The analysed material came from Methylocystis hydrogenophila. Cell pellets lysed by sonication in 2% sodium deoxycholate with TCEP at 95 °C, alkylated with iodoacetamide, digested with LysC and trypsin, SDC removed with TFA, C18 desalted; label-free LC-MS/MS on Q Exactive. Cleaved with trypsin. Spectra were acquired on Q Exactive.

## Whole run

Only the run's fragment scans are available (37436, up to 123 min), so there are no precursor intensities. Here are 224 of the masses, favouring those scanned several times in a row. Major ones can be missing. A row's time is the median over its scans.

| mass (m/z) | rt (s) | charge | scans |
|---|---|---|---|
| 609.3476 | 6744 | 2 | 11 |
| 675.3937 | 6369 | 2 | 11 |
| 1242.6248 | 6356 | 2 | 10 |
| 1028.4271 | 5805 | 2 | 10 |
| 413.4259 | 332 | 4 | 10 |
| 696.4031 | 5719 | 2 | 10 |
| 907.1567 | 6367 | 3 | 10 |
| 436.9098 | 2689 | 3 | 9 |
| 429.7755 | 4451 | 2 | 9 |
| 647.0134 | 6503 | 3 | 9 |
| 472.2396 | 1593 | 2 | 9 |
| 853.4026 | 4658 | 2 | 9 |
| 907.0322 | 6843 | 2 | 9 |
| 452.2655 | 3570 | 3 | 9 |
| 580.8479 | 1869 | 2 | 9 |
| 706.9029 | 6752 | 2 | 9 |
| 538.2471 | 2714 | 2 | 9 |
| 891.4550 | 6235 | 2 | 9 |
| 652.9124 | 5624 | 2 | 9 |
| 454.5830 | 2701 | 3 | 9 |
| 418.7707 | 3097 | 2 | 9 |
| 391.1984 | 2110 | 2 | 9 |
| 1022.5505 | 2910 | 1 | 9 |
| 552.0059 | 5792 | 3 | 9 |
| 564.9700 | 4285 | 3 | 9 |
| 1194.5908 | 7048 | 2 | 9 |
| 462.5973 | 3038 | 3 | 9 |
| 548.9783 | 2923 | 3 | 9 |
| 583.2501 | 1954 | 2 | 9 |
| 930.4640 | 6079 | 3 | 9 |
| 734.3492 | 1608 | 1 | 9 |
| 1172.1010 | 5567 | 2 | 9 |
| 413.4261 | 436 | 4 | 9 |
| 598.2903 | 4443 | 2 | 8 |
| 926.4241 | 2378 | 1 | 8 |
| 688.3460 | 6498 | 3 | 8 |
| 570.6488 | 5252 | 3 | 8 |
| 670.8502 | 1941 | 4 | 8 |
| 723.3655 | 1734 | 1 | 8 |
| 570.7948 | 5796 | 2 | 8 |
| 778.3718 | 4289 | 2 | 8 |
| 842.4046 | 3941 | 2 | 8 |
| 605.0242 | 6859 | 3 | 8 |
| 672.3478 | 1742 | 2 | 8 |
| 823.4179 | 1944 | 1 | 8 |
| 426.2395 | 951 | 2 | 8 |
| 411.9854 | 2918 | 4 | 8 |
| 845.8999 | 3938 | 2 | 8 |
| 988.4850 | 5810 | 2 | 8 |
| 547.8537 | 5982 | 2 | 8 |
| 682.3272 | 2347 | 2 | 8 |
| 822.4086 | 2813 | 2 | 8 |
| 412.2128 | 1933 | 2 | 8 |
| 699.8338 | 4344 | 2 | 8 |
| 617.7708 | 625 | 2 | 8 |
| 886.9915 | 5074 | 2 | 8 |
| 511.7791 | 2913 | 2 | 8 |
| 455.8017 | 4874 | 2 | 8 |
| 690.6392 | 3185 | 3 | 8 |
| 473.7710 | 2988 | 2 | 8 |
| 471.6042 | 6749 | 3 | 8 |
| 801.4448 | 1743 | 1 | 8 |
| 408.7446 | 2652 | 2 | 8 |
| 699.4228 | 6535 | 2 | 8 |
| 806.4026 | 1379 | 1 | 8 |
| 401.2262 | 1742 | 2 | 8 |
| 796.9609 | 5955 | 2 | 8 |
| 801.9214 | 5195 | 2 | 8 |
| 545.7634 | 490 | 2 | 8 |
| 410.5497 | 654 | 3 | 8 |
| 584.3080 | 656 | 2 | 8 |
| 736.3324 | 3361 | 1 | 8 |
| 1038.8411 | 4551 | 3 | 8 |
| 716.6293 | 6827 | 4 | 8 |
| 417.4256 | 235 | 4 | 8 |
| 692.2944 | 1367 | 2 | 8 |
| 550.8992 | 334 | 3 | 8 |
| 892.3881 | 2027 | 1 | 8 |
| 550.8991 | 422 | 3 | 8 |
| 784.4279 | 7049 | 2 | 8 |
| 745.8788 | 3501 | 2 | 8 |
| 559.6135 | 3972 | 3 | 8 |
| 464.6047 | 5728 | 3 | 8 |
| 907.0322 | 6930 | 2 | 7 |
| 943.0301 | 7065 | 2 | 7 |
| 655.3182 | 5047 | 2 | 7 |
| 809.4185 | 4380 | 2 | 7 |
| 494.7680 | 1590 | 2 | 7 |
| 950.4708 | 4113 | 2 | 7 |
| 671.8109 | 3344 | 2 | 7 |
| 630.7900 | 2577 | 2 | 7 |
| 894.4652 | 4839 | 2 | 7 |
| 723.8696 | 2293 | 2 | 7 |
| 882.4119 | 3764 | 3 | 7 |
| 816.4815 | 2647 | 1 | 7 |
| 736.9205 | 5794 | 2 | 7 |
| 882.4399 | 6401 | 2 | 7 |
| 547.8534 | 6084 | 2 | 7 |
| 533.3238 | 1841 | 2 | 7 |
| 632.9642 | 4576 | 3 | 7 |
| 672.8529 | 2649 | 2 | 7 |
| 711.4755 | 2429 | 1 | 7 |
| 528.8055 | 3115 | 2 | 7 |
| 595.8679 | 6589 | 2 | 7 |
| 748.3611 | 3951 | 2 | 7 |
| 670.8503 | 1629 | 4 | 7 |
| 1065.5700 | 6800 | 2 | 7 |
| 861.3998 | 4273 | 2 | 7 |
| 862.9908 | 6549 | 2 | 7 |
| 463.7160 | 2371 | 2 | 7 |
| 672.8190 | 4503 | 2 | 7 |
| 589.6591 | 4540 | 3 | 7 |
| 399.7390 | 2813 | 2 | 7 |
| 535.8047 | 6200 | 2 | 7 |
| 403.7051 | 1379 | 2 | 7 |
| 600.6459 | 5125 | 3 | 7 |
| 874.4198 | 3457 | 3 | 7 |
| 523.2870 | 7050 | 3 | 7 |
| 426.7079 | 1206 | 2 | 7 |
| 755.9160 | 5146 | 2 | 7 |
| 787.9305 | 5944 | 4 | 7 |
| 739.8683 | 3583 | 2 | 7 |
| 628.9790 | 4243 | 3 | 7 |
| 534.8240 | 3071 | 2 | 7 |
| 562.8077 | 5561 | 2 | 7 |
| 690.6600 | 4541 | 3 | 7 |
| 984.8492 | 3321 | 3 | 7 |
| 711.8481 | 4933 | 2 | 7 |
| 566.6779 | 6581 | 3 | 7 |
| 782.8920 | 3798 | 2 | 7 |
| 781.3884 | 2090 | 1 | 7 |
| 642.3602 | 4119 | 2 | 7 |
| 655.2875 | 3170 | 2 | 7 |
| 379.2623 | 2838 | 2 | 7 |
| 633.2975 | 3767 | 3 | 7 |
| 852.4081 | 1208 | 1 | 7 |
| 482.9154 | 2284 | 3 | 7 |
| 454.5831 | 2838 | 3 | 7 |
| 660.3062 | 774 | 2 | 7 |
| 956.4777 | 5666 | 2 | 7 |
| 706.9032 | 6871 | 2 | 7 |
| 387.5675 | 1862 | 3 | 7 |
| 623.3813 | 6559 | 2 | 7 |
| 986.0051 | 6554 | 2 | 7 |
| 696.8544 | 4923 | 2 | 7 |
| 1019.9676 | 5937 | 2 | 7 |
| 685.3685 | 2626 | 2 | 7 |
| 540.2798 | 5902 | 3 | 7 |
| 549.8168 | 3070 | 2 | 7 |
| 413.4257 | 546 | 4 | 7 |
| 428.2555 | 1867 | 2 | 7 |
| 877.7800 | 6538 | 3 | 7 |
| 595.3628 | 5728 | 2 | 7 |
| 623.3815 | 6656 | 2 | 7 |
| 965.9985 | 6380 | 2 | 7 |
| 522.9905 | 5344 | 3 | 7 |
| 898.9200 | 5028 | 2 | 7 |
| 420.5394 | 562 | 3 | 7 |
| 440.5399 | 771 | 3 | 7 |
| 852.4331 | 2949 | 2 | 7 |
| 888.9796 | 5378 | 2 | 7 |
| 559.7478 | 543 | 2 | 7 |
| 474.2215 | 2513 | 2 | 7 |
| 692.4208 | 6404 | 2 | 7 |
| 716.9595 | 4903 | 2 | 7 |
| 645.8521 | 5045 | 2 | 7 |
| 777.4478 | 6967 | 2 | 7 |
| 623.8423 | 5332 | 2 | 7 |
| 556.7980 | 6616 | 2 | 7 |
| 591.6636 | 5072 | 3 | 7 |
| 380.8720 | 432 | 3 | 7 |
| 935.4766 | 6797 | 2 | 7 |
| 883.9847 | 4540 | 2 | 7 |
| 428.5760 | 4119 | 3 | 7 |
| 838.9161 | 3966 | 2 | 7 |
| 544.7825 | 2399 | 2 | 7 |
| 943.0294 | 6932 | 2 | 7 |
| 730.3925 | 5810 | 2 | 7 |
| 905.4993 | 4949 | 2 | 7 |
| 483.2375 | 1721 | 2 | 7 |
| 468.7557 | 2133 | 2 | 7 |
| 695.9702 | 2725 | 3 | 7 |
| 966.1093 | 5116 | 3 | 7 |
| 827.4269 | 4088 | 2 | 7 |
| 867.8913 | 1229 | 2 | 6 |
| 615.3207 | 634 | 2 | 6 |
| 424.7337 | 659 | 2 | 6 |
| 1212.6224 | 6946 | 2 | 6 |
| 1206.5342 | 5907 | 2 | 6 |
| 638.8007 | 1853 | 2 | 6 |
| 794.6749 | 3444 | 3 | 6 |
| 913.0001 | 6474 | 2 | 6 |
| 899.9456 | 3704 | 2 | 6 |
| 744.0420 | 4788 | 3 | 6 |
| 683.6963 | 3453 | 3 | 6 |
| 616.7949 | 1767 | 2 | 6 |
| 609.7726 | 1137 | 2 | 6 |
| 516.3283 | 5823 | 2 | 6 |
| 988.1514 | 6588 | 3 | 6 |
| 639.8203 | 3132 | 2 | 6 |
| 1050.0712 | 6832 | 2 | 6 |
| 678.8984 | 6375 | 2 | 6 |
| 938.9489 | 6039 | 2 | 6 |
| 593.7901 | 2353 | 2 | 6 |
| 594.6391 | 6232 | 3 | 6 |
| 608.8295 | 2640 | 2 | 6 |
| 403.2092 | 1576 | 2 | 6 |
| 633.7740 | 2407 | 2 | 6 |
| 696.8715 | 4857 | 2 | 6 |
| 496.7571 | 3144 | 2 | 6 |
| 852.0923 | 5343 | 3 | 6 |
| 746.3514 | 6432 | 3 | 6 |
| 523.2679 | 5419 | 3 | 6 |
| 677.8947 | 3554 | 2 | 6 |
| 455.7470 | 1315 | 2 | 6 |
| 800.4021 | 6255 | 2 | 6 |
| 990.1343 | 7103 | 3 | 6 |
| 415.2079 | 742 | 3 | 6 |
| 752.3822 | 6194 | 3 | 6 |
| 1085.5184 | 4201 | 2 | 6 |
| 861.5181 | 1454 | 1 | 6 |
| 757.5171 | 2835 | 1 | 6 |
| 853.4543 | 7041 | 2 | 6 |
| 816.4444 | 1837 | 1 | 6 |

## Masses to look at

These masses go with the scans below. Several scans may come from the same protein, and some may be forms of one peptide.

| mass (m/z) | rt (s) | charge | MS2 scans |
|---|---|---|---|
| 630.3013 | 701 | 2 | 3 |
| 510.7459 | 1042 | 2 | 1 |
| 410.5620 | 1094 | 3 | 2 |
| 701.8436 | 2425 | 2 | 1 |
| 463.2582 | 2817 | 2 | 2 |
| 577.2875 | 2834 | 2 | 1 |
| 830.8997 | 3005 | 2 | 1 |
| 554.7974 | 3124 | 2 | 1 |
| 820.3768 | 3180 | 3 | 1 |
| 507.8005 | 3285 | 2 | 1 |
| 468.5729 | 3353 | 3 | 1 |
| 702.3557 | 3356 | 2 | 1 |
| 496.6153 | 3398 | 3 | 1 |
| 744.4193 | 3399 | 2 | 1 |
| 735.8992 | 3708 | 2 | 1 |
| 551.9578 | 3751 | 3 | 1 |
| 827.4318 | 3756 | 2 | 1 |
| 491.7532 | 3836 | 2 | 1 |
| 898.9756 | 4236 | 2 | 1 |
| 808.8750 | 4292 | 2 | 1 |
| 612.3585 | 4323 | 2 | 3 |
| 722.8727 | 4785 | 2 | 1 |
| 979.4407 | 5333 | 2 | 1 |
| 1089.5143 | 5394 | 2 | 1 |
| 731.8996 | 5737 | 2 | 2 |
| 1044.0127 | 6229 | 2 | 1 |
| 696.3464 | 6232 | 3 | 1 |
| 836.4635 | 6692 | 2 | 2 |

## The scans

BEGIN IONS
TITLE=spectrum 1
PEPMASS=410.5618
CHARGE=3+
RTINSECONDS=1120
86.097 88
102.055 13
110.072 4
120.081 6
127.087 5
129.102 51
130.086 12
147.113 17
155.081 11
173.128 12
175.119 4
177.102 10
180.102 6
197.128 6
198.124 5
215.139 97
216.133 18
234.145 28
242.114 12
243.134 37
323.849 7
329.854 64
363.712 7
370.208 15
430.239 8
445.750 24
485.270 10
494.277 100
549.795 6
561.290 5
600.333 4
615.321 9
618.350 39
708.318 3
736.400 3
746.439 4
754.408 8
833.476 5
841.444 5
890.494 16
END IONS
Plausible peptides: no reliable match

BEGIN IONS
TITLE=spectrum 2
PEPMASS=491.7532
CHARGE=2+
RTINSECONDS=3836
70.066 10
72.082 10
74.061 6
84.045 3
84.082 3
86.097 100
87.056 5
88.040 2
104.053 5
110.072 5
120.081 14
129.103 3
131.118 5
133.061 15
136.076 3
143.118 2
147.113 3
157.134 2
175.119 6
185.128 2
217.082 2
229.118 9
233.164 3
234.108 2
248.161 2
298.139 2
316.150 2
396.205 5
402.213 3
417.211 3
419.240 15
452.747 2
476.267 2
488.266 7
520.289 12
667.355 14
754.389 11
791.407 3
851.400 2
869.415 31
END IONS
Plausible peptides:
  LN[+0.9840]SFTPFR, 99%
Labelled peaks: 175.119 y1+; 419.240 y3+; 520.289 y4+; 667.355 y5+; 754.389 y6+; 869.415 y7+; 229.118 b2+; 316.150 b3+; 402.213 y3-NH3+; 851.400 y7-H2O+; 298.139 b3-H2O+; 70.066 Imm-P; 74.061 Imm-T; 86.097 Imm-L/I; 120.081 Imm-F

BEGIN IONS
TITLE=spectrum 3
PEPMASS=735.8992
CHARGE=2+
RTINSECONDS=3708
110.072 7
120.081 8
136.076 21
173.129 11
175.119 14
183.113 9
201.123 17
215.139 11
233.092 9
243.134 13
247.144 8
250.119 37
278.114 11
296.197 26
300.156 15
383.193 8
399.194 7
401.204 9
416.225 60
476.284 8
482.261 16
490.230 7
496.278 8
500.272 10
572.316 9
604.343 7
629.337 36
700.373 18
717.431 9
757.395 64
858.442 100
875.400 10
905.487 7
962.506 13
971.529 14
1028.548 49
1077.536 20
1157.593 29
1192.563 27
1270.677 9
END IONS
Plausible peptides:
  VTIEGITGAGGVPGSR, 99%
Labelled peaks: 175.119 y1+; 416.225 y4+; 572.316 y6+; 629.337 y7+; 700.373 y8+; 757.395 y9+; 858.442 y10+; 971.529 y11+; 1028.548 y12+; 1157.593 y13+; 1270.677 y14+; 201.123 b2+; 500.272 b5+; 183.113 b2-H2O+; 296.197 b3-H2O+; 482.261 b5-H2O+; 173.129 a2+; 215.139 int TI; 243.134 int IE; 300.156 int IEG; 401.204 int TIEG

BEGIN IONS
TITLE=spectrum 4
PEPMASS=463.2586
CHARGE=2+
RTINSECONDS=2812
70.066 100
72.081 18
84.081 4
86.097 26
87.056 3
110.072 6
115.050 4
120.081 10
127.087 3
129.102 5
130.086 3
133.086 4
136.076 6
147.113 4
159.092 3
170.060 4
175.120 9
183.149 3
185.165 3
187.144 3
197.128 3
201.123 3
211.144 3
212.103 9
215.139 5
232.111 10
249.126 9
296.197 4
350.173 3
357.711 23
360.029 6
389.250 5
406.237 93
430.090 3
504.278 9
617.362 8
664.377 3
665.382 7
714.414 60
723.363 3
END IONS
Plausible peptides:
  GGPPIDLTR, 99%
Labelled peaks: 175.120 y1+; 389.250 y3+; 504.278 y4+; 617.362 y5+; 714.414 y6+; 357.711 y6++; 406.237 y7++; 115.050 b2+; 212.103 b3+; 87.056 a2+; 183.149 int PI-CO; 187.144 int LT-CO; 197.128 int LT-H2O; 211.144 int PI; 215.139 int LT; 70.066 Imm-P; 86.097 Imm-L/I

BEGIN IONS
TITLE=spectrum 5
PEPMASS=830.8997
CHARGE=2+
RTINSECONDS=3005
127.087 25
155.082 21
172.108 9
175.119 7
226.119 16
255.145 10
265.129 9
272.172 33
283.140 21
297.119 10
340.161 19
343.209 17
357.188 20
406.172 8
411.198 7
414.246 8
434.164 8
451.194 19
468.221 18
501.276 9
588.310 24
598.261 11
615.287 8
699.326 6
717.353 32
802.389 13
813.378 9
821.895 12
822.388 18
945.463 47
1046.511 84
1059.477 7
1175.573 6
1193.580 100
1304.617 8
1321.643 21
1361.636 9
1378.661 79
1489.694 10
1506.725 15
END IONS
Plausible peptides:
  GPQGQFTLDESSAAPR, 99%
Labelled peaks: 175.119 y1+; 272.172 y2+; 343.209 y3+; 414.246 y4+; 501.276 y5+; 588.310 y6+; 717.353 y7+; 945.463 y9+; 1046.511 y10+; 1193.580 y11+; 1321.643 y12+; 1378.661 y13+; 1506.725 y14+; 802.389 y15++; 155.082 b2+; 283.140 b3+; 340.161 b4+; 468.221 b5+; 615.287 b6+; 1175.573 y11-H2O+; 1304.617 y12-NH3+; 1361.636 y13-NH3+; 1489.694 y14-NH3+; 265.129 b3-H2O+; 451.194 b5-NH3+; 598.261 b6-NH3+; 127.087 a2+; 255.145 a3+; 821.895 parent-H2O++; 822.388 parent-NH3++; 226.119 int PQ; 411.198 int PQGQ

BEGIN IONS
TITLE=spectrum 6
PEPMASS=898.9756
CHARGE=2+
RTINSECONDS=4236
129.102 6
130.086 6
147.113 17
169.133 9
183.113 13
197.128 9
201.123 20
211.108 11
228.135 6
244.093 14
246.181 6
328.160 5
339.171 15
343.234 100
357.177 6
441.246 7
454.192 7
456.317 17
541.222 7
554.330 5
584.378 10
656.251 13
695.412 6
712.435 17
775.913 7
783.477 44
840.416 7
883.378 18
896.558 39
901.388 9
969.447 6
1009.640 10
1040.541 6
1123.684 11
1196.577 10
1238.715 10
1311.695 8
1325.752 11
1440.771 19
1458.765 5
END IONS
Plausible peptides:
  EVQDSDNLLAQQIPVK, 99%
Labelled peaks: 147.113 y1+; 246.181 y2+; 343.234 y3+; 456.317 y4+; 584.378 y5+; 712.435 y6+; 783.477 y7+; 896.558 y8+; 1009.640 y9+; 1123.684 y10+; 1238.715 y11+; 1325.752 y12+; 1440.771 y13+; 357.177 b3+; 901.388 b8+; 129.102 y1-H2O+; 130.086 y1-NH3+; 695.412 y6-NH3+; 775.913 y14-H2O++; 211.108 b2-H2O+; 454.192 b4-H2O+; 541.222 b5-H2O+; 656.251 b6-H2O+; 883.378 b8-H2O+; 201.123 a2+; 169.133 int PV-CO; 197.128 int PV; 228.135 int VQ; 244.093 int QD; 328.160 int AQQ; 441.246 int LAQQ

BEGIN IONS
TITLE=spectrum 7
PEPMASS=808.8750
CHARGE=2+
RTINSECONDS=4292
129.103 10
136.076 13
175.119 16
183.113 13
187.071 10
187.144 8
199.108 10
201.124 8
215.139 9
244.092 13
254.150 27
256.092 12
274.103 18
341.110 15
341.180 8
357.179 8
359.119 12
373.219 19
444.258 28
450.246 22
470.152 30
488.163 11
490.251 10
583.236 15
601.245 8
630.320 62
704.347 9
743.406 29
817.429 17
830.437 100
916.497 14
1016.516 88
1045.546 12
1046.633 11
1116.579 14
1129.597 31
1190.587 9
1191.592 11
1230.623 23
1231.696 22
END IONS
Plausible peptides:
  EDGGELWSIGEAPTR, 90%
Labelled peaks: 175.119 y1+; 373.219 y3+; 444.258 y4+; 630.320 y6+; 743.406 y7+; 830.437 y8+; 1016.516 y9+; 1129.597 y10+; 359.119 b4+; 488.163 b5+; 601.245 b6+; 341.110 b4-H2O+; 470.152 b5-H2O+; 583.236 b6-H2O+; 274.103 a3+; 183.113 int SI-H2O; 187.071 int GE; 199.108 int PT; 201.124 int SI; 244.092 int GGE; 357.179 int GGEL

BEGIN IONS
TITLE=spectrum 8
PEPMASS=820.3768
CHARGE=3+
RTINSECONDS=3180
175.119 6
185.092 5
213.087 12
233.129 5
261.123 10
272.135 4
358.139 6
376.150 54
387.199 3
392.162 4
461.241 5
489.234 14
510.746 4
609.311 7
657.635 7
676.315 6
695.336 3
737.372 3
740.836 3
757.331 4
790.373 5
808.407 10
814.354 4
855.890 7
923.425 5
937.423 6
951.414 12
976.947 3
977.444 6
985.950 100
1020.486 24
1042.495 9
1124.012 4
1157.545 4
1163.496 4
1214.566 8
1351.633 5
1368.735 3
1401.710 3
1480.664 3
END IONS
Plausible peptides:
  DPYLPYMVEHGHPDAGAPAHER, 99%
Labelled peaks: 175.119 y1+; 609.311 y5+; 737.372 y7+; 808.407 y8+; 923.425 y9+; 1020.486 y10+; 510.746 y10++; 1157.545 y11+; 1214.566 y12+; 1351.633 y13+; 676.315 y13++; 1480.664 y14+; 740.836 y14++; 790.373 y15++; 855.890 y16++; 937.423 y17++; 985.950 y18++; 1042.495 y19++; 213.087 b2+; 376.150 b3+; 489.234 b4+; 976.947 y18-H2O++; 977.444 y18-NH3++; 358.139 b3-H2O+; 185.092 a2+; 461.241 a4+; 233.129 int PY-CO; 261.123 int PY; 392.162 int PYM; 757.331 int PYMVEH

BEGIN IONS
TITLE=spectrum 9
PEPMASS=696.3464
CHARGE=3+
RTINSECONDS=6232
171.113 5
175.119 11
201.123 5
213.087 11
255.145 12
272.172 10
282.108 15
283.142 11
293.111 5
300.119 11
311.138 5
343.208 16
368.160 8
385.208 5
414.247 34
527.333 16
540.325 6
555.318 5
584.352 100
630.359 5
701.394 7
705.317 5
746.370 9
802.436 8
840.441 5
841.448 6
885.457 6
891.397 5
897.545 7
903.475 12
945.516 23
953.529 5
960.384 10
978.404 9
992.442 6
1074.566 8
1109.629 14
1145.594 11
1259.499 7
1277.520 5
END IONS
Plausible peptides:
  FYGMGSTYAPDSLLGLAAPR, 99%
Labelled peaks: 175.119 y1+; 272.172 y2+; 343.208 y3+; 414.247 y4+; 527.333 y5+; 584.352 y6+; 897.545 y9+; 1109.629 y11+; 555.318 y11++; 311.138 b2+; 368.160 b3+; 978.404 b9+; 1277.520 b12+; 255.145 y2-NH3+; 960.384 b9-H2O+; 1259.499 b12-H2O+; 283.142 a2+; 171.113 int LG; 201.123 int SL; 213.087 int PD; 282.108 int PDS-H2O; 300.119 int PDS

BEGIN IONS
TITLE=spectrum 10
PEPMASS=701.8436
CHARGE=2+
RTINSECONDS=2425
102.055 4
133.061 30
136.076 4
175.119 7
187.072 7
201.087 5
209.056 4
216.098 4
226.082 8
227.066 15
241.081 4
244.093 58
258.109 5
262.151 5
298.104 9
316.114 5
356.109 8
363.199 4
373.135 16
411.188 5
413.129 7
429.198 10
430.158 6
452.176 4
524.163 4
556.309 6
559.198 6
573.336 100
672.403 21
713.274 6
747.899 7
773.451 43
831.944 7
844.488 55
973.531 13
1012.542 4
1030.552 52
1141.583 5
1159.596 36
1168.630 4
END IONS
Plausible peptides:
  DQEGEATVPLTSR, 99%
Labelled peaks: 175.119 y1+; 262.151 y2+; 363.199 y3+; 573.336 y5+; 672.403 y6+; 773.451 y7+; 844.488 y8+; 973.531 y9+; 1030.552 y10+; 1159.596 y11+; 244.093 b2+; 373.135 b3+; 430.158 b4+; 559.198 b5+; 556.309 y5-NH3+; 1012.542 y10-H2O+; 1141.583 y11-H2O+; 226.082 b2-H2O+; 227.066 b2-NH3+; 356.109 b3-NH3+; 413.129 b4-NH3+; 713.274 b7-H2O+; 216.098 a2+; 187.072 int EG; 201.087 int EA; 258.109 int QE; 298.104 int EGE-H2O; 316.114 int EGE; 102.055 Imm-E

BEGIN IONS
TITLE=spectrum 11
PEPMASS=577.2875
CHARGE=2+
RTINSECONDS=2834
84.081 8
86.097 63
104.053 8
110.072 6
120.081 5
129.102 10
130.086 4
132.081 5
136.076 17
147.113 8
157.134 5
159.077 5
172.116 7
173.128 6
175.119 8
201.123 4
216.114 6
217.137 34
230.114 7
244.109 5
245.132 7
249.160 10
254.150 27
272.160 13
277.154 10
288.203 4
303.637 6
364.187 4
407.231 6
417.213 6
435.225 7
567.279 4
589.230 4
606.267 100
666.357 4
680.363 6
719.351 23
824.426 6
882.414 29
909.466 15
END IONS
Plausible peptides:
  ASIYLPSSC[+57.0215]R, 98%
Labelled peaks: 175.119 y1+; 606.267 y5+; 303.637 y5++; 719.351 y6+; 882.414 y7+; 159.077 b2+; 272.160 b3+; 435.225 b4+; 254.150 b3-H2O+; 417.213 b4-H2O+; 407.231 a4+; 173.128 int SI-CO; 201.123 int SI; 249.160 int IY-CO; 277.154 int IY; 364.187 int SIY; 86.097 Imm-L/I; 136.076 Imm-Y

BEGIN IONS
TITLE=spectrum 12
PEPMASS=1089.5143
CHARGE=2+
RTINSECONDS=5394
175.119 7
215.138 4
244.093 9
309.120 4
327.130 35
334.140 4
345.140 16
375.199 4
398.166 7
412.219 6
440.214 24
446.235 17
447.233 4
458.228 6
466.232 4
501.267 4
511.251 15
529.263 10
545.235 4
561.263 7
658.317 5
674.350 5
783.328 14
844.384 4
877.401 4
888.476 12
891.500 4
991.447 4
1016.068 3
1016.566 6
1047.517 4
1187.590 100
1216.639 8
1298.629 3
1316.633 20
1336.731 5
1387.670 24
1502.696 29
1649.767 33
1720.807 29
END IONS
Plausible peptides:
  DGATIAFDAEPSDTLLDAAER, 99%
Labelled peaks: 175.119 y1+; 375.199 y3+; 446.235 y4+; 561.263 y5+; 674.350 y6+; 888.476 y8+; 1187.590 y11+; 1316.633 y12+; 1387.670 y13+; 1502.696 y14+; 1649.767 y15+; 1720.807 y16+; 244.093 b3+; 345.140 b4+; 458.228 b5+; 529.263 b6+; 1298.629 y12-H2O+; 327.130 b4-H2O+; 440.214 b5-H2O+; 511.251 b6-H2O+; 658.317 b7-H2O+; 844.384 b9-H2O+; 501.267 a6+; 215.138 int TI; 334.140 int AFD

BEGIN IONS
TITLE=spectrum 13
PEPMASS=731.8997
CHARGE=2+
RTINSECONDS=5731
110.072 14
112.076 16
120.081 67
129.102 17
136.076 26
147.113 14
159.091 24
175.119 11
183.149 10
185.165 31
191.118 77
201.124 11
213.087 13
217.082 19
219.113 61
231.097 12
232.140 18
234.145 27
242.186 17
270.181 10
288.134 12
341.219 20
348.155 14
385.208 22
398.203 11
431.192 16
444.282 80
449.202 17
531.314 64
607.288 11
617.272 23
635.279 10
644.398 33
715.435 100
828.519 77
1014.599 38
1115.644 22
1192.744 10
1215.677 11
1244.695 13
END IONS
Plausible peptides:
  AFETWIAISPISK, 60%
  AFETWIAISPLSK, 35%
The I/L forms fit the peaks equally well.
Labelled peaks (best match): 147.113 y1+; 234.145 y2+; 444.282 y4+; 531.314 y5+; 644.398 y6+; 715.435 y7+; 828.519 y8+; 1014.599 y9+; 1115.644 y10+; 1244.695 y11+; 219.113 b2+; 348.155 b3+; 449.202 b4+; 635.279 b5+; 129.102 y1-H2O+; 431.192 b4-H2O+; 617.272 b5-H2O+; 191.118 a2+; 607.288 a5+; 201.124 int IS; 213.087 int ET-H2O; 231.097 int ET; 288.134 int TW; 385.208 int SPIS; 120.081 Imm-F; 159.091 Imm-W

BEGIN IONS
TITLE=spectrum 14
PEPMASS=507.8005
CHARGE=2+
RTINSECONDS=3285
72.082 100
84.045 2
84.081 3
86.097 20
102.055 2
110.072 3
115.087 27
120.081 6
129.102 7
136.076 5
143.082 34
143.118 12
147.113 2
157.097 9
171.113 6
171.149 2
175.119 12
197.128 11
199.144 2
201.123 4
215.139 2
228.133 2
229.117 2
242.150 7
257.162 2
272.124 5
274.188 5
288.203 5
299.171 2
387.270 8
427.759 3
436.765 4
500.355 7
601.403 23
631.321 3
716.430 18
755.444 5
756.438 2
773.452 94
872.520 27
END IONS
Plausible peptides:
  AAVGDTLLVR, 99%
Labelled peaks: 175.119 y1+; 274.188 y2+; 387.270 y3+; 500.355 y4+; 601.403 y5+; 716.430 y6+; 773.452 y7+; 872.520 y8+; 436.765 y8++; 143.082 b2+; 242.150 b3+; 299.171 b4+; 257.162 y2-NH3+; 755.444 y7-H2O+; 427.759 y8-H2O++; 115.087 a2+; 129.102 int VG-CO; 143.118 int AV-CO; 157.097 int VG; 171.113 int AV; 197.128 int TL-H2O; 215.139 int TL; 228.133 int AVG; 272.124 int VGD; 72.082 Imm-V; 86.097 Imm-L/I

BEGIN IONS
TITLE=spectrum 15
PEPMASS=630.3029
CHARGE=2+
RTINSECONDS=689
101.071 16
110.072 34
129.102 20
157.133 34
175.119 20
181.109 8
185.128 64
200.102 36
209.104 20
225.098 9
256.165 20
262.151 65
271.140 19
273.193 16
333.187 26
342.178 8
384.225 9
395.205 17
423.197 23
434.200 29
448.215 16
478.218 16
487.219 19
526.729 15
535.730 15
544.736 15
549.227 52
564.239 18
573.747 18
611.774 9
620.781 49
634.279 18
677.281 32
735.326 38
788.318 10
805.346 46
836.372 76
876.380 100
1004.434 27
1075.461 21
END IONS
Plausible peptides:
  LAAQAQQDGDSR, 99%
Labelled peaks: 175.119 y1+; 262.151 y2+; 434.200 y4+; 549.227 y5+; 677.281 y6+; 805.346 y7+; 876.380 y8+; 1004.434 y9+; 185.128 b2+; 256.165 b3+; 384.225 b4+; 788.318 y7-NH3+; 157.133 a2+; 200.102 int AQ; 271.140 int AAQ; 342.178 int AAQA; 101.071 Imm-Q

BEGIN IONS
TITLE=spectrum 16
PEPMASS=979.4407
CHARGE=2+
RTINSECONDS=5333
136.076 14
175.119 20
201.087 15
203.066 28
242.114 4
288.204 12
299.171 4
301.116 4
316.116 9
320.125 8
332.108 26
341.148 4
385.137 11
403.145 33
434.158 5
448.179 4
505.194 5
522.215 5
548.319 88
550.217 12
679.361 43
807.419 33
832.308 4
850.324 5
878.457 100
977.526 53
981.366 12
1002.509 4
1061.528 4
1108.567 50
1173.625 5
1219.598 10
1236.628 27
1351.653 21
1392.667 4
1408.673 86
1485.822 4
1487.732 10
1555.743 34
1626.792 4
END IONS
Plausible peptides:
  SDEAFGDQMVAQMPYLR, 99%
Labelled peaks: 175.119 y1+; 288.204 y2+; 548.319 y4+; 679.361 y5+; 807.419 y6+; 878.457 y7+; 977.526 y8+; 1108.567 y9+; 1236.628 y10+; 1351.653 y11+; 1408.673 y12+; 1555.743 y13+; 1626.792 y14+; 203.066 b2+; 332.108 b3+; 403.145 b4+; 550.217 b5+; 850.324 b8+; 981.366 b9+; 1219.598 y10-NH3+; 385.137 b4-H2O+; 832.308 b8-H2O+; 201.087 int EA; 299.171 int VAQ; 301.116 int GDQ; 316.116 int DEA; 320.125 int FGD; 136.076 Imm-Y

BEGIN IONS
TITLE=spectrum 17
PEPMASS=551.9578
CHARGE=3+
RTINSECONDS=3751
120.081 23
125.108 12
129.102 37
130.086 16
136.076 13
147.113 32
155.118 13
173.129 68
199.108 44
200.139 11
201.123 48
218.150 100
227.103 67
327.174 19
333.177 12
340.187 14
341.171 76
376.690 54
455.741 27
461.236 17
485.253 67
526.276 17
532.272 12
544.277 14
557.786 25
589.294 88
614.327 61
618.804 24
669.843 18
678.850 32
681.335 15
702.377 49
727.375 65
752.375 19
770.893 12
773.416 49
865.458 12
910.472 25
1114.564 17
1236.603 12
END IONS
Plausible peptides:
  LSPEIGFHAIGAGADAK, 99%
Labelled peaks: 147.113 y1+; 218.150 y2+; 333.177 y3+; 461.236 y5+; 532.272 y6+; 589.294 y7+; 702.377 y8+; 773.416 y9+; 910.472 y10+; 455.741 y10++; 1114.564 y12+; 557.786 y12++; 614.327 y13++; 678.850 y14++; 727.375 y15++; 485.253 y15+++; 770.893 y16++; 201.123 b2+; 129.102 y1-H2O+; 130.086 y1-NH3+; 200.139 y2-H2O+; 669.843 y14-H2O++; 173.129 a2+; 199.108 int PE-CO; 227.103 int PE; 340.187 int PEI; 544.277 int PEIGF; 681.335 int PEIGFH; 120.081 Imm-F

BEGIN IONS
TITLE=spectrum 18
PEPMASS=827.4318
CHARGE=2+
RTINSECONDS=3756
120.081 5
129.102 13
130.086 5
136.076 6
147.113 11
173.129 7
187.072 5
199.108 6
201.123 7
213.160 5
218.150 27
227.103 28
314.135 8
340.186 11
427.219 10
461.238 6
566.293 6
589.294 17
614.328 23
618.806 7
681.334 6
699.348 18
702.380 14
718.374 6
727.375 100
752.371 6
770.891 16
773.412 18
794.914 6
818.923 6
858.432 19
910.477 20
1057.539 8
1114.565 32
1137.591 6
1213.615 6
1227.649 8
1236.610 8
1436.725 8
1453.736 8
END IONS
Same neutral mass as scan 17, at another charge and at about the same time. The peaks in common include scan 17's y7+, y8+, y9+, y10+, y12+, y13++, y15++ and y16++.
Plausible peptides:
  LSPEIGFHAIGAGADAK, 99%
Labelled peaks: 147.113 y1+; 218.150 y2+; 461.238 y5+; 589.294 y7+; 702.380 y8+; 773.412 y9+; 910.477 y10+; 1057.539 y11+; 1114.565 y12+; 1227.649 y13+; 614.328 y13++; 1453.736 y15+; 727.375 y15++; 770.891 y16++; 201.123 b2+; 427.219 b4+; 1436.725 b15+; 129.102 y1-H2O+; 130.086 y1-NH3+; 718.374 y15-H2O++; 173.129 a2+; 818.923 parent-NH3++; 187.072 int AD; 199.108 int PE-CO; 227.103 int PE; 314.135 int SPE; 340.186 int PEI; 681.334 int PEIGFH; 120.081 Imm-F

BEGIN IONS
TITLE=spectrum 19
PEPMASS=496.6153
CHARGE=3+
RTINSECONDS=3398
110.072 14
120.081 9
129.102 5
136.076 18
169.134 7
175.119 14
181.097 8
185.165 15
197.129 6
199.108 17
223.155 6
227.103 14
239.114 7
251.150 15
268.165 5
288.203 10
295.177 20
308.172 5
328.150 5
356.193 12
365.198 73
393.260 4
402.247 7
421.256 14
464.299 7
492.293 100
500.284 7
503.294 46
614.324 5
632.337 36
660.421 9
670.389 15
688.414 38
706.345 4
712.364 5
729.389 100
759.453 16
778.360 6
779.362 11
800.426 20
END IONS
Plausible peptides:
  HLGIAPVAPETLNR, 99%
Labelled peaks: 175.119 y1+; 402.247 y3+; 503.294 y4+; 632.337 y5+; 729.389 y6+; 365.198 y6++; 800.426 y7+; 251.150 b2+; 308.172 b3+; 421.256 b4+; 492.293 b5+; 295.177 b6++; 688.414 b7+; 759.453 b8+; 614.324 y5-H2O+; 712.364 y6-NH3+; 356.193 y6-H2O++; 223.155 a2+; 393.260 a4+; 464.299 a5+; 660.421 a7+; 169.134 int PV-CO; 197.129 int PV; 199.108 int PE-CO; 227.103 int PE; 268.165 int APV; 328.150 int PET; 110.072 Imm-H

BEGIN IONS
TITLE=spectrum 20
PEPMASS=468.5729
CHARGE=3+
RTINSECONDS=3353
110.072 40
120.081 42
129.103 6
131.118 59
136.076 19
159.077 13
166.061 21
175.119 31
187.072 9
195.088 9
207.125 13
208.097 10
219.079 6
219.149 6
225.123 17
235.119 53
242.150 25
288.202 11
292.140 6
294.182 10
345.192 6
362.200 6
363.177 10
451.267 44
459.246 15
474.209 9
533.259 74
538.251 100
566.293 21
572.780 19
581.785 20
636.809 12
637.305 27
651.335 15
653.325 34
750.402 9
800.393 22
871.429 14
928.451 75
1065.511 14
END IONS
Plausible peptides:
  LQPHGAFSDYLR, 99%
Labelled peaks: 175.119 y1+; 288.202 y2+; 451.267 y3+; 566.293 y4+; 653.325 y5+; 800.393 y6+; 871.429 y7+; 928.451 y8+; 1065.511 y9+; 533.259 y9++; 581.785 y10++; 242.150 b2+; 572.780 y10-H2O++; 636.809 y11-H2O++; 637.305 y11-NH3++; 225.123 b2-NH3+; 195.088 int HG; 207.125 int PH-CO; 235.119 int PH; 292.140 int PHG; 363.177 int QPH; 110.072 Imm-H; 120.081 Imm-F; 136.076 Imm-Y

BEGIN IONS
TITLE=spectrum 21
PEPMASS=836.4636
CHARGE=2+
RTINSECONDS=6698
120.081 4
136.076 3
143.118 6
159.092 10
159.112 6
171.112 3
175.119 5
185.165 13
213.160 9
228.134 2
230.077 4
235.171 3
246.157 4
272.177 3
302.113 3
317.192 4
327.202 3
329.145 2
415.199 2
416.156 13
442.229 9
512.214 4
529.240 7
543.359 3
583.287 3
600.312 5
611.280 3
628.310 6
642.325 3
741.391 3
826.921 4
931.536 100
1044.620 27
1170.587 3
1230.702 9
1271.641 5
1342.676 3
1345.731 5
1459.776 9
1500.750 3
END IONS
Plausible peptides:
  LVNDWLPYQLLAAR, 99%
Labelled peaks: 175.119 y1+; 246.157 y2+; 317.192 y3+; 543.359 y5+; 931.536 y8+; 1044.620 y9+; 1230.702 y10+; 1345.731 y11+; 1459.776 y12+; 213.160 b2+; 327.202 b3+; 442.229 b4+; 628.310 b5+; 741.391 b6+; 611.280 b5-NH3+; 185.165 a2+; 600.312 a5+; 230.077 int ND; 302.113 int DW; 329.145 int VND; 415.199 int DWL; 416.156 int NDW; 529.240 int NDWL; 136.076 Imm-Y; 159.092 Imm-W

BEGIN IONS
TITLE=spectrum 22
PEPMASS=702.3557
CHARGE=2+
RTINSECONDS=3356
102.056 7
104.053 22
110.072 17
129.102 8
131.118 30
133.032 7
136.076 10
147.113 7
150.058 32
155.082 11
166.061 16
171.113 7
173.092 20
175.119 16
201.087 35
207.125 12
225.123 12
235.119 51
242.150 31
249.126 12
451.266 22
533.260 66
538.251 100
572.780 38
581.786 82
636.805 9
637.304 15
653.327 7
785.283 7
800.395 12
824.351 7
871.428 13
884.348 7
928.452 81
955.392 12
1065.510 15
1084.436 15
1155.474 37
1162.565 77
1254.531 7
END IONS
Same neutral mass as scan 20, at another charge and at about the same time. The peaks in common include that scan's y3+, y5+, y6+, y7+, y8+, y9+, y9++ and y10++.
Plausible peptides:
  LQPHGAFSDYLR, 99%
Labelled peaks: 175.119 y1+; 451.266 y3+; 653.327 y5+; 800.395 y6+; 871.428 y7+; 928.452 y8+; 1065.510 y9+; 533.260 y9++; 1162.565 y10+; 581.786 y10++; 242.150 b2+; 572.780 y10-H2O++; 636.805 y11-H2O++; 637.304 y11-NH3++; 225.123 b2-NH3+; 207.125 int PH-CO; 235.119 int PH; 110.072 Imm-H; 136.076 Imm-Y

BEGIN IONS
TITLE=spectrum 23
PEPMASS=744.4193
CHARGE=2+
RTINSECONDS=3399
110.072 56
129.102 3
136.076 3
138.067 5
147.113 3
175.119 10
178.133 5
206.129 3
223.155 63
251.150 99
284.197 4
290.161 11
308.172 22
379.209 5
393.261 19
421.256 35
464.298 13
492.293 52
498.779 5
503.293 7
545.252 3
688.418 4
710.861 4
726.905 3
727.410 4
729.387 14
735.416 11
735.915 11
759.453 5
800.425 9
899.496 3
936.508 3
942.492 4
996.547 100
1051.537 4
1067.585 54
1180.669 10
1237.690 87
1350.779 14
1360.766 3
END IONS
Same neutral mass as scan 19, in a different charge state and at about the same time. Shared peaks include that scan's b4+, b5+, b7+, b8+, y1+, y4+, y6+ and y7+.
Plausible peptides:
  HLGIAPVAPETLNR, 99%
Labelled peaks: 175.119 y1+; 503.293 y4+; 729.387 y6+; 800.425 y7+; 899.496 y8+; 996.547 y9+; 498.779 y9++; 1067.585 y10+; 1180.669 y11+; 1237.690 y12+; 1350.779 y13+; 251.150 b2+; 308.172 b3+; 421.256 b4+; 492.293 b5+; 688.418 b7+; 759.453 b8+; 290.161 b3-H2O+; 223.155 a2+; 393.261 a4+; 464.298 a5+; 735.416 parent-H2O++; 284.197 int LGI; 110.072 Imm-H; 735.915 parent-H2O++ M+1

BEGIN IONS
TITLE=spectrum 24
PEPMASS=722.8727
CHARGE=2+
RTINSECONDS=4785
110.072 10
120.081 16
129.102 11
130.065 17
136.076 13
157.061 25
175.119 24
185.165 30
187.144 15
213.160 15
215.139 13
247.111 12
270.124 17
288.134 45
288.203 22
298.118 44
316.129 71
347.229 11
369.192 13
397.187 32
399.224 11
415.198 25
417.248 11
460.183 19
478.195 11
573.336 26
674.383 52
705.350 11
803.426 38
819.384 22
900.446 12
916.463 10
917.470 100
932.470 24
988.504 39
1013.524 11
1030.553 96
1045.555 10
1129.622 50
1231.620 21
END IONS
Plausible peptides:
  EWVLNETGVELR, 99%
Labelled peaks: 175.119 y1+; 288.203 y2+; 417.248 y3+; 573.336 y5+; 674.383 y6+; 803.426 y7+; 917.470 y8+; 1030.553 y9+; 1129.622 y10+; 316.129 b2+; 415.198 b3+; 900.446 y8-NH3+; 1013.524 y9-NH3+; 298.118 b2-H2O+; 397.187 b3-H2O+; 288.134 a2+; 185.165 int VL-CO; 213.160 int VL; 399.224 int GVEL

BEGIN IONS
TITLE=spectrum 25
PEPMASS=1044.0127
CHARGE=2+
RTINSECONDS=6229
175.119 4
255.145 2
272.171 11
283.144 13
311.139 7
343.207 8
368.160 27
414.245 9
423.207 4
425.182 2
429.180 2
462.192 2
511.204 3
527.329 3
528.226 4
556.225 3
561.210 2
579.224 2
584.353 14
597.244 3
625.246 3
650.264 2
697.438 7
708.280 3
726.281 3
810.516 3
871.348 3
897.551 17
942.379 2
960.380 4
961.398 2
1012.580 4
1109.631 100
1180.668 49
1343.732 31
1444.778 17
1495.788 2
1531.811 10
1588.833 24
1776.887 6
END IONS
Same neutral mass as scan 9, in a different charge state and at about the same time. Recurring here: scan 9's y1+, y2+, y3+, y4+, y5+, y6+, y9+ and y11+.
Plausible peptides:
  FYGMGSTYAPDSLLGLAAPR, 99%
Labelled peaks: 175.119 y1+; 272.171 y2+; 343.207 y3+; 414.245 y4+; 527.329 y5+; 584.353 y6+; 697.438 y7+; 810.516 y8+; 897.551 y9+; 1012.580 y10+; 1109.631 y11+; 1180.668 y12+; 1343.732 y13+; 1444.778 y14+; 1531.811 y15+; 1588.833 y16+; 1776.887 y18+; 311.139 b2+; 368.160 b3+; 556.225 b5+; 255.145 y2-NH3+; 625.246 b6-H2O+; 283.144 a2+; 528.226 a5+

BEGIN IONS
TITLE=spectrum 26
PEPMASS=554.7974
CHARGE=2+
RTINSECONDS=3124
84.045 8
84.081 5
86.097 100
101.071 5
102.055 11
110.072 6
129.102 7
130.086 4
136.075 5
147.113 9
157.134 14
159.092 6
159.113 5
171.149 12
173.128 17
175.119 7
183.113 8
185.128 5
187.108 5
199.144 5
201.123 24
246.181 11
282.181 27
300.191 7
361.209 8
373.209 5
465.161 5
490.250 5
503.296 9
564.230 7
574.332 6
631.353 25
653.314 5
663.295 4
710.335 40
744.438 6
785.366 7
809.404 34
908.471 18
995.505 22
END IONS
Plausible peptides:
  ISVVGYEDVK, 99%
Labelled peaks: 147.113 y1+; 246.181 y2+; 361.209 y3+; 490.250 y4+; 653.314 y5+; 710.335 y6+; 809.404 y7+; 908.471 y8+; 995.505 y9+; 201.123 b2+; 300.191 b3+; 129.102 y1-H2O+; 130.086 y1-NH3+; 183.113 b2-H2O+; 282.181 b3-H2O+; 173.128 a2+; 159.113 int SV-CO; 171.149 int VV-CO; 187.108 int SV; 199.144 int VV; 465.161 int GYED; 84.045 Imm-E-H2O; 84.081 Imm-K-NH3; 86.097 Imm-L/I; 102.055 Imm-E; 136.075 Imm-Y

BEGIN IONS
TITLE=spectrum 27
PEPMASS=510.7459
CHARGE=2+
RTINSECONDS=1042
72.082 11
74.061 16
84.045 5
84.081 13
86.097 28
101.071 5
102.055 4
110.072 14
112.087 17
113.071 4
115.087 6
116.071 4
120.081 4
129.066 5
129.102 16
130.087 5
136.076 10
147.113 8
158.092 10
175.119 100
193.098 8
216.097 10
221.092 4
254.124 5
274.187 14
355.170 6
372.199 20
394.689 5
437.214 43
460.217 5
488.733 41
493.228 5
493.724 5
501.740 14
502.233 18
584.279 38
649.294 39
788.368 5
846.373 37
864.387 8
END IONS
Plausible peptides:
  TNRPDFDR, 99%
Labelled peaks: 175.119 y1+; 437.214 y3+; 649.294 y5+; 216.097 b2+; 372.199 b3+; 584.279 b5+; 846.373 b7+; 158.092 y1-NH3+; 788.368 y6-NH3+; 394.689 y6-NH3++; 355.170 b3-NH3+; 74.061 a1+; 501.740 parent-H2O++; 502.233 parent-NH3++; 112.087 Imm-R-NH3; 120.081 Imm-F

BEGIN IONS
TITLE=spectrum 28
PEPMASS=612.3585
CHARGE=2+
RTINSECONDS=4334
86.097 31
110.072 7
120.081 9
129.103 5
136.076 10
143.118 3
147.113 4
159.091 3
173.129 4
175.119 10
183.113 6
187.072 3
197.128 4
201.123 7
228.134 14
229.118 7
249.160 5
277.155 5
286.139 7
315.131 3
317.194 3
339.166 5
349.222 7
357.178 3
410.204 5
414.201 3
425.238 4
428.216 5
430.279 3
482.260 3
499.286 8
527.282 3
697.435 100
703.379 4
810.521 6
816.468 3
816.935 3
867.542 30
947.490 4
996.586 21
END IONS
Plausible peptides: no confident match

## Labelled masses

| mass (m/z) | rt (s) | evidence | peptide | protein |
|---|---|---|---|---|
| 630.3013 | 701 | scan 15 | LAAQAQQDGDSR | Glycosyl transferase family 36 (A0A3G8M6X2) |
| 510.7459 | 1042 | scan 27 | TNRPDFDR | Glycosyl transferase family 36 (A0A3G8M6X2) |
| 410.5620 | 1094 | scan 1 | unassigned | - |
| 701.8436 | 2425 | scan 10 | DQEGEATVPLTSR | Glycosyl transferase family 36 (A0A3G8M6X2) |
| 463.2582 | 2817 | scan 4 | GGPPIDLTR | Glycosyl transferase family 36 (A0A3G8M6X2) |
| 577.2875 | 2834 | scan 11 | ASIYLPSSC[+57.0215]R | 2Fe-2S iron-sulfur cluster binding domain-containing protein (A0ABX6EQ93) |
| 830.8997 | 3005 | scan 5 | GPQGQFTLDESSAAPR | 2Fe-2S iron-sulfur cluster binding domain-containing protein (A0ABX6EQ93) |
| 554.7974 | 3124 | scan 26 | ISVVGYEDVK | Glycosyl transferase family 36 (A0A3G8M6X2) |
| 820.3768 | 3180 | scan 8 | DPYLPYMVEHGHPDAGAPAHER | Glycosyl transferase family 36 (A0A3G8M6X2) |
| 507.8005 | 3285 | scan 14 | AAVGDTLLVR | 2Fe-2S iron-sulfur cluster binding domain-containing protein (A0ABX6EQ93) |
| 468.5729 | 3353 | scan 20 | LQPHGAFSDYLR | a variant or close relative of 2Fe-2S iron-sulfur cluster binding domain-containing protein (A0ABX6EQ93) |
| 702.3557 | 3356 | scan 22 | LQPHGAFSDYLR | a variant or close relative of 2Fe-2S iron-sulfur cluster binding domain-containing protein (A0ABX6EQ93) |
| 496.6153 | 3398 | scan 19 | HLGIAPVAPETLNR | Glycosyl transferase family 36 (A0A3G8M6X2) |
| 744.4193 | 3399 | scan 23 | HLGIAPVAPETLNR | Glycosyl transferase family 36 (A0A3G8M6X2) |
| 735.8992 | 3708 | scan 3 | VTIEGITGAGGVPGSR | Glycosyl transferase family 36 (A0A3G8M6X2) |
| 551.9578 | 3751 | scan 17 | LSPEIGFHAIGAGADAK | Glycosyl transferase family 36 (A0A3G8M6X2) |
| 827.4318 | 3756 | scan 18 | LSPEIGFHAIGAGADAK | Glycosyl transferase family 36 (A0A3G8M6X2) |
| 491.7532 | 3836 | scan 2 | LN[+0.9840]SFTPFR | Glycosyl transferase family 36 (A0A3G8M6X2) |
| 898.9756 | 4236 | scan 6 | EVQDSDNLLAQQIPVK | RNA polymerase sigma factor (A0ABX6EJ65) |
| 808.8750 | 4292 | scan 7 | EDGGELWSIGEAPTR | Glycosyl transferase family 36 (A0A3G8M6X2) |
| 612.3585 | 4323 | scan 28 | unassigned | - |
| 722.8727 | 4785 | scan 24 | EWVLNETGVELR | Glycosyl transferase family 36 (A0A3G8M6X2) |
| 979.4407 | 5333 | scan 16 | SDEAFGDQMVAQMPYLR | RNA polymerase sigma factor (A0ABX6EJ65) |
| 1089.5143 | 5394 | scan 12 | DGATIAFDAEPSDTLLDAAER | 2Fe-2S iron-sulfur cluster binding domain-containing protein (A0ABX6EQ93) |
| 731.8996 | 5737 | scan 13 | AFETWIAISPISK (I or L uncertain) | Glycosyl transferase family 36 (A0A3G8M6X2) |
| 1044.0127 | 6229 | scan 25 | FYGMGSTYAPDSLLGLAAPR | Glycosyl transferase family 36 (A0A3G8M6X2) |
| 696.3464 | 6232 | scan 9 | FYGMGSTYAPDSLLGLAAPR | Glycosyl transferase family 36 (A0A3G8M6X2) |
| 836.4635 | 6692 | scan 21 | LVNDWLPYQLLAAR | Glycosyl transferase family 36 (A0A3G8M6X2) |

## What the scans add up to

- Scans 2, 3, 4, 7, 8, 9, 10, 13, 15, 17, 18, 19, 21, 23, 24, 25, 26 and 27: 15 peptides of Glycosyl transferase family 36 (EHO51_07350, A0A3G8M6X2, Methylocystis rosea). These scans cover residues 732-747, 776-784, 801-815, 878-889, 928-954, 957-976, 1027-1040, 1107-1114, 1272-1293, 1360-1381, 1491-1503, 1697-1708 and 1717-1729 of its 1823 residues.
- Scans 5, 11, 12, 14, 20 and 22: 5 peptides of 2Fe-2S iron-sulfur cluster binding domain-containing protein (F7D13_15990, A0ABX6EQ93, Methylocystis rosea) or of its close relatives.
- Scans 6 and 16: 2 peptides of RNA polymerase sigma factor (F7D13_08390, A0ABX6EJ65, Methylocystis rosea). These scans cover residues 2-18 and 77-92 of its 184 residues.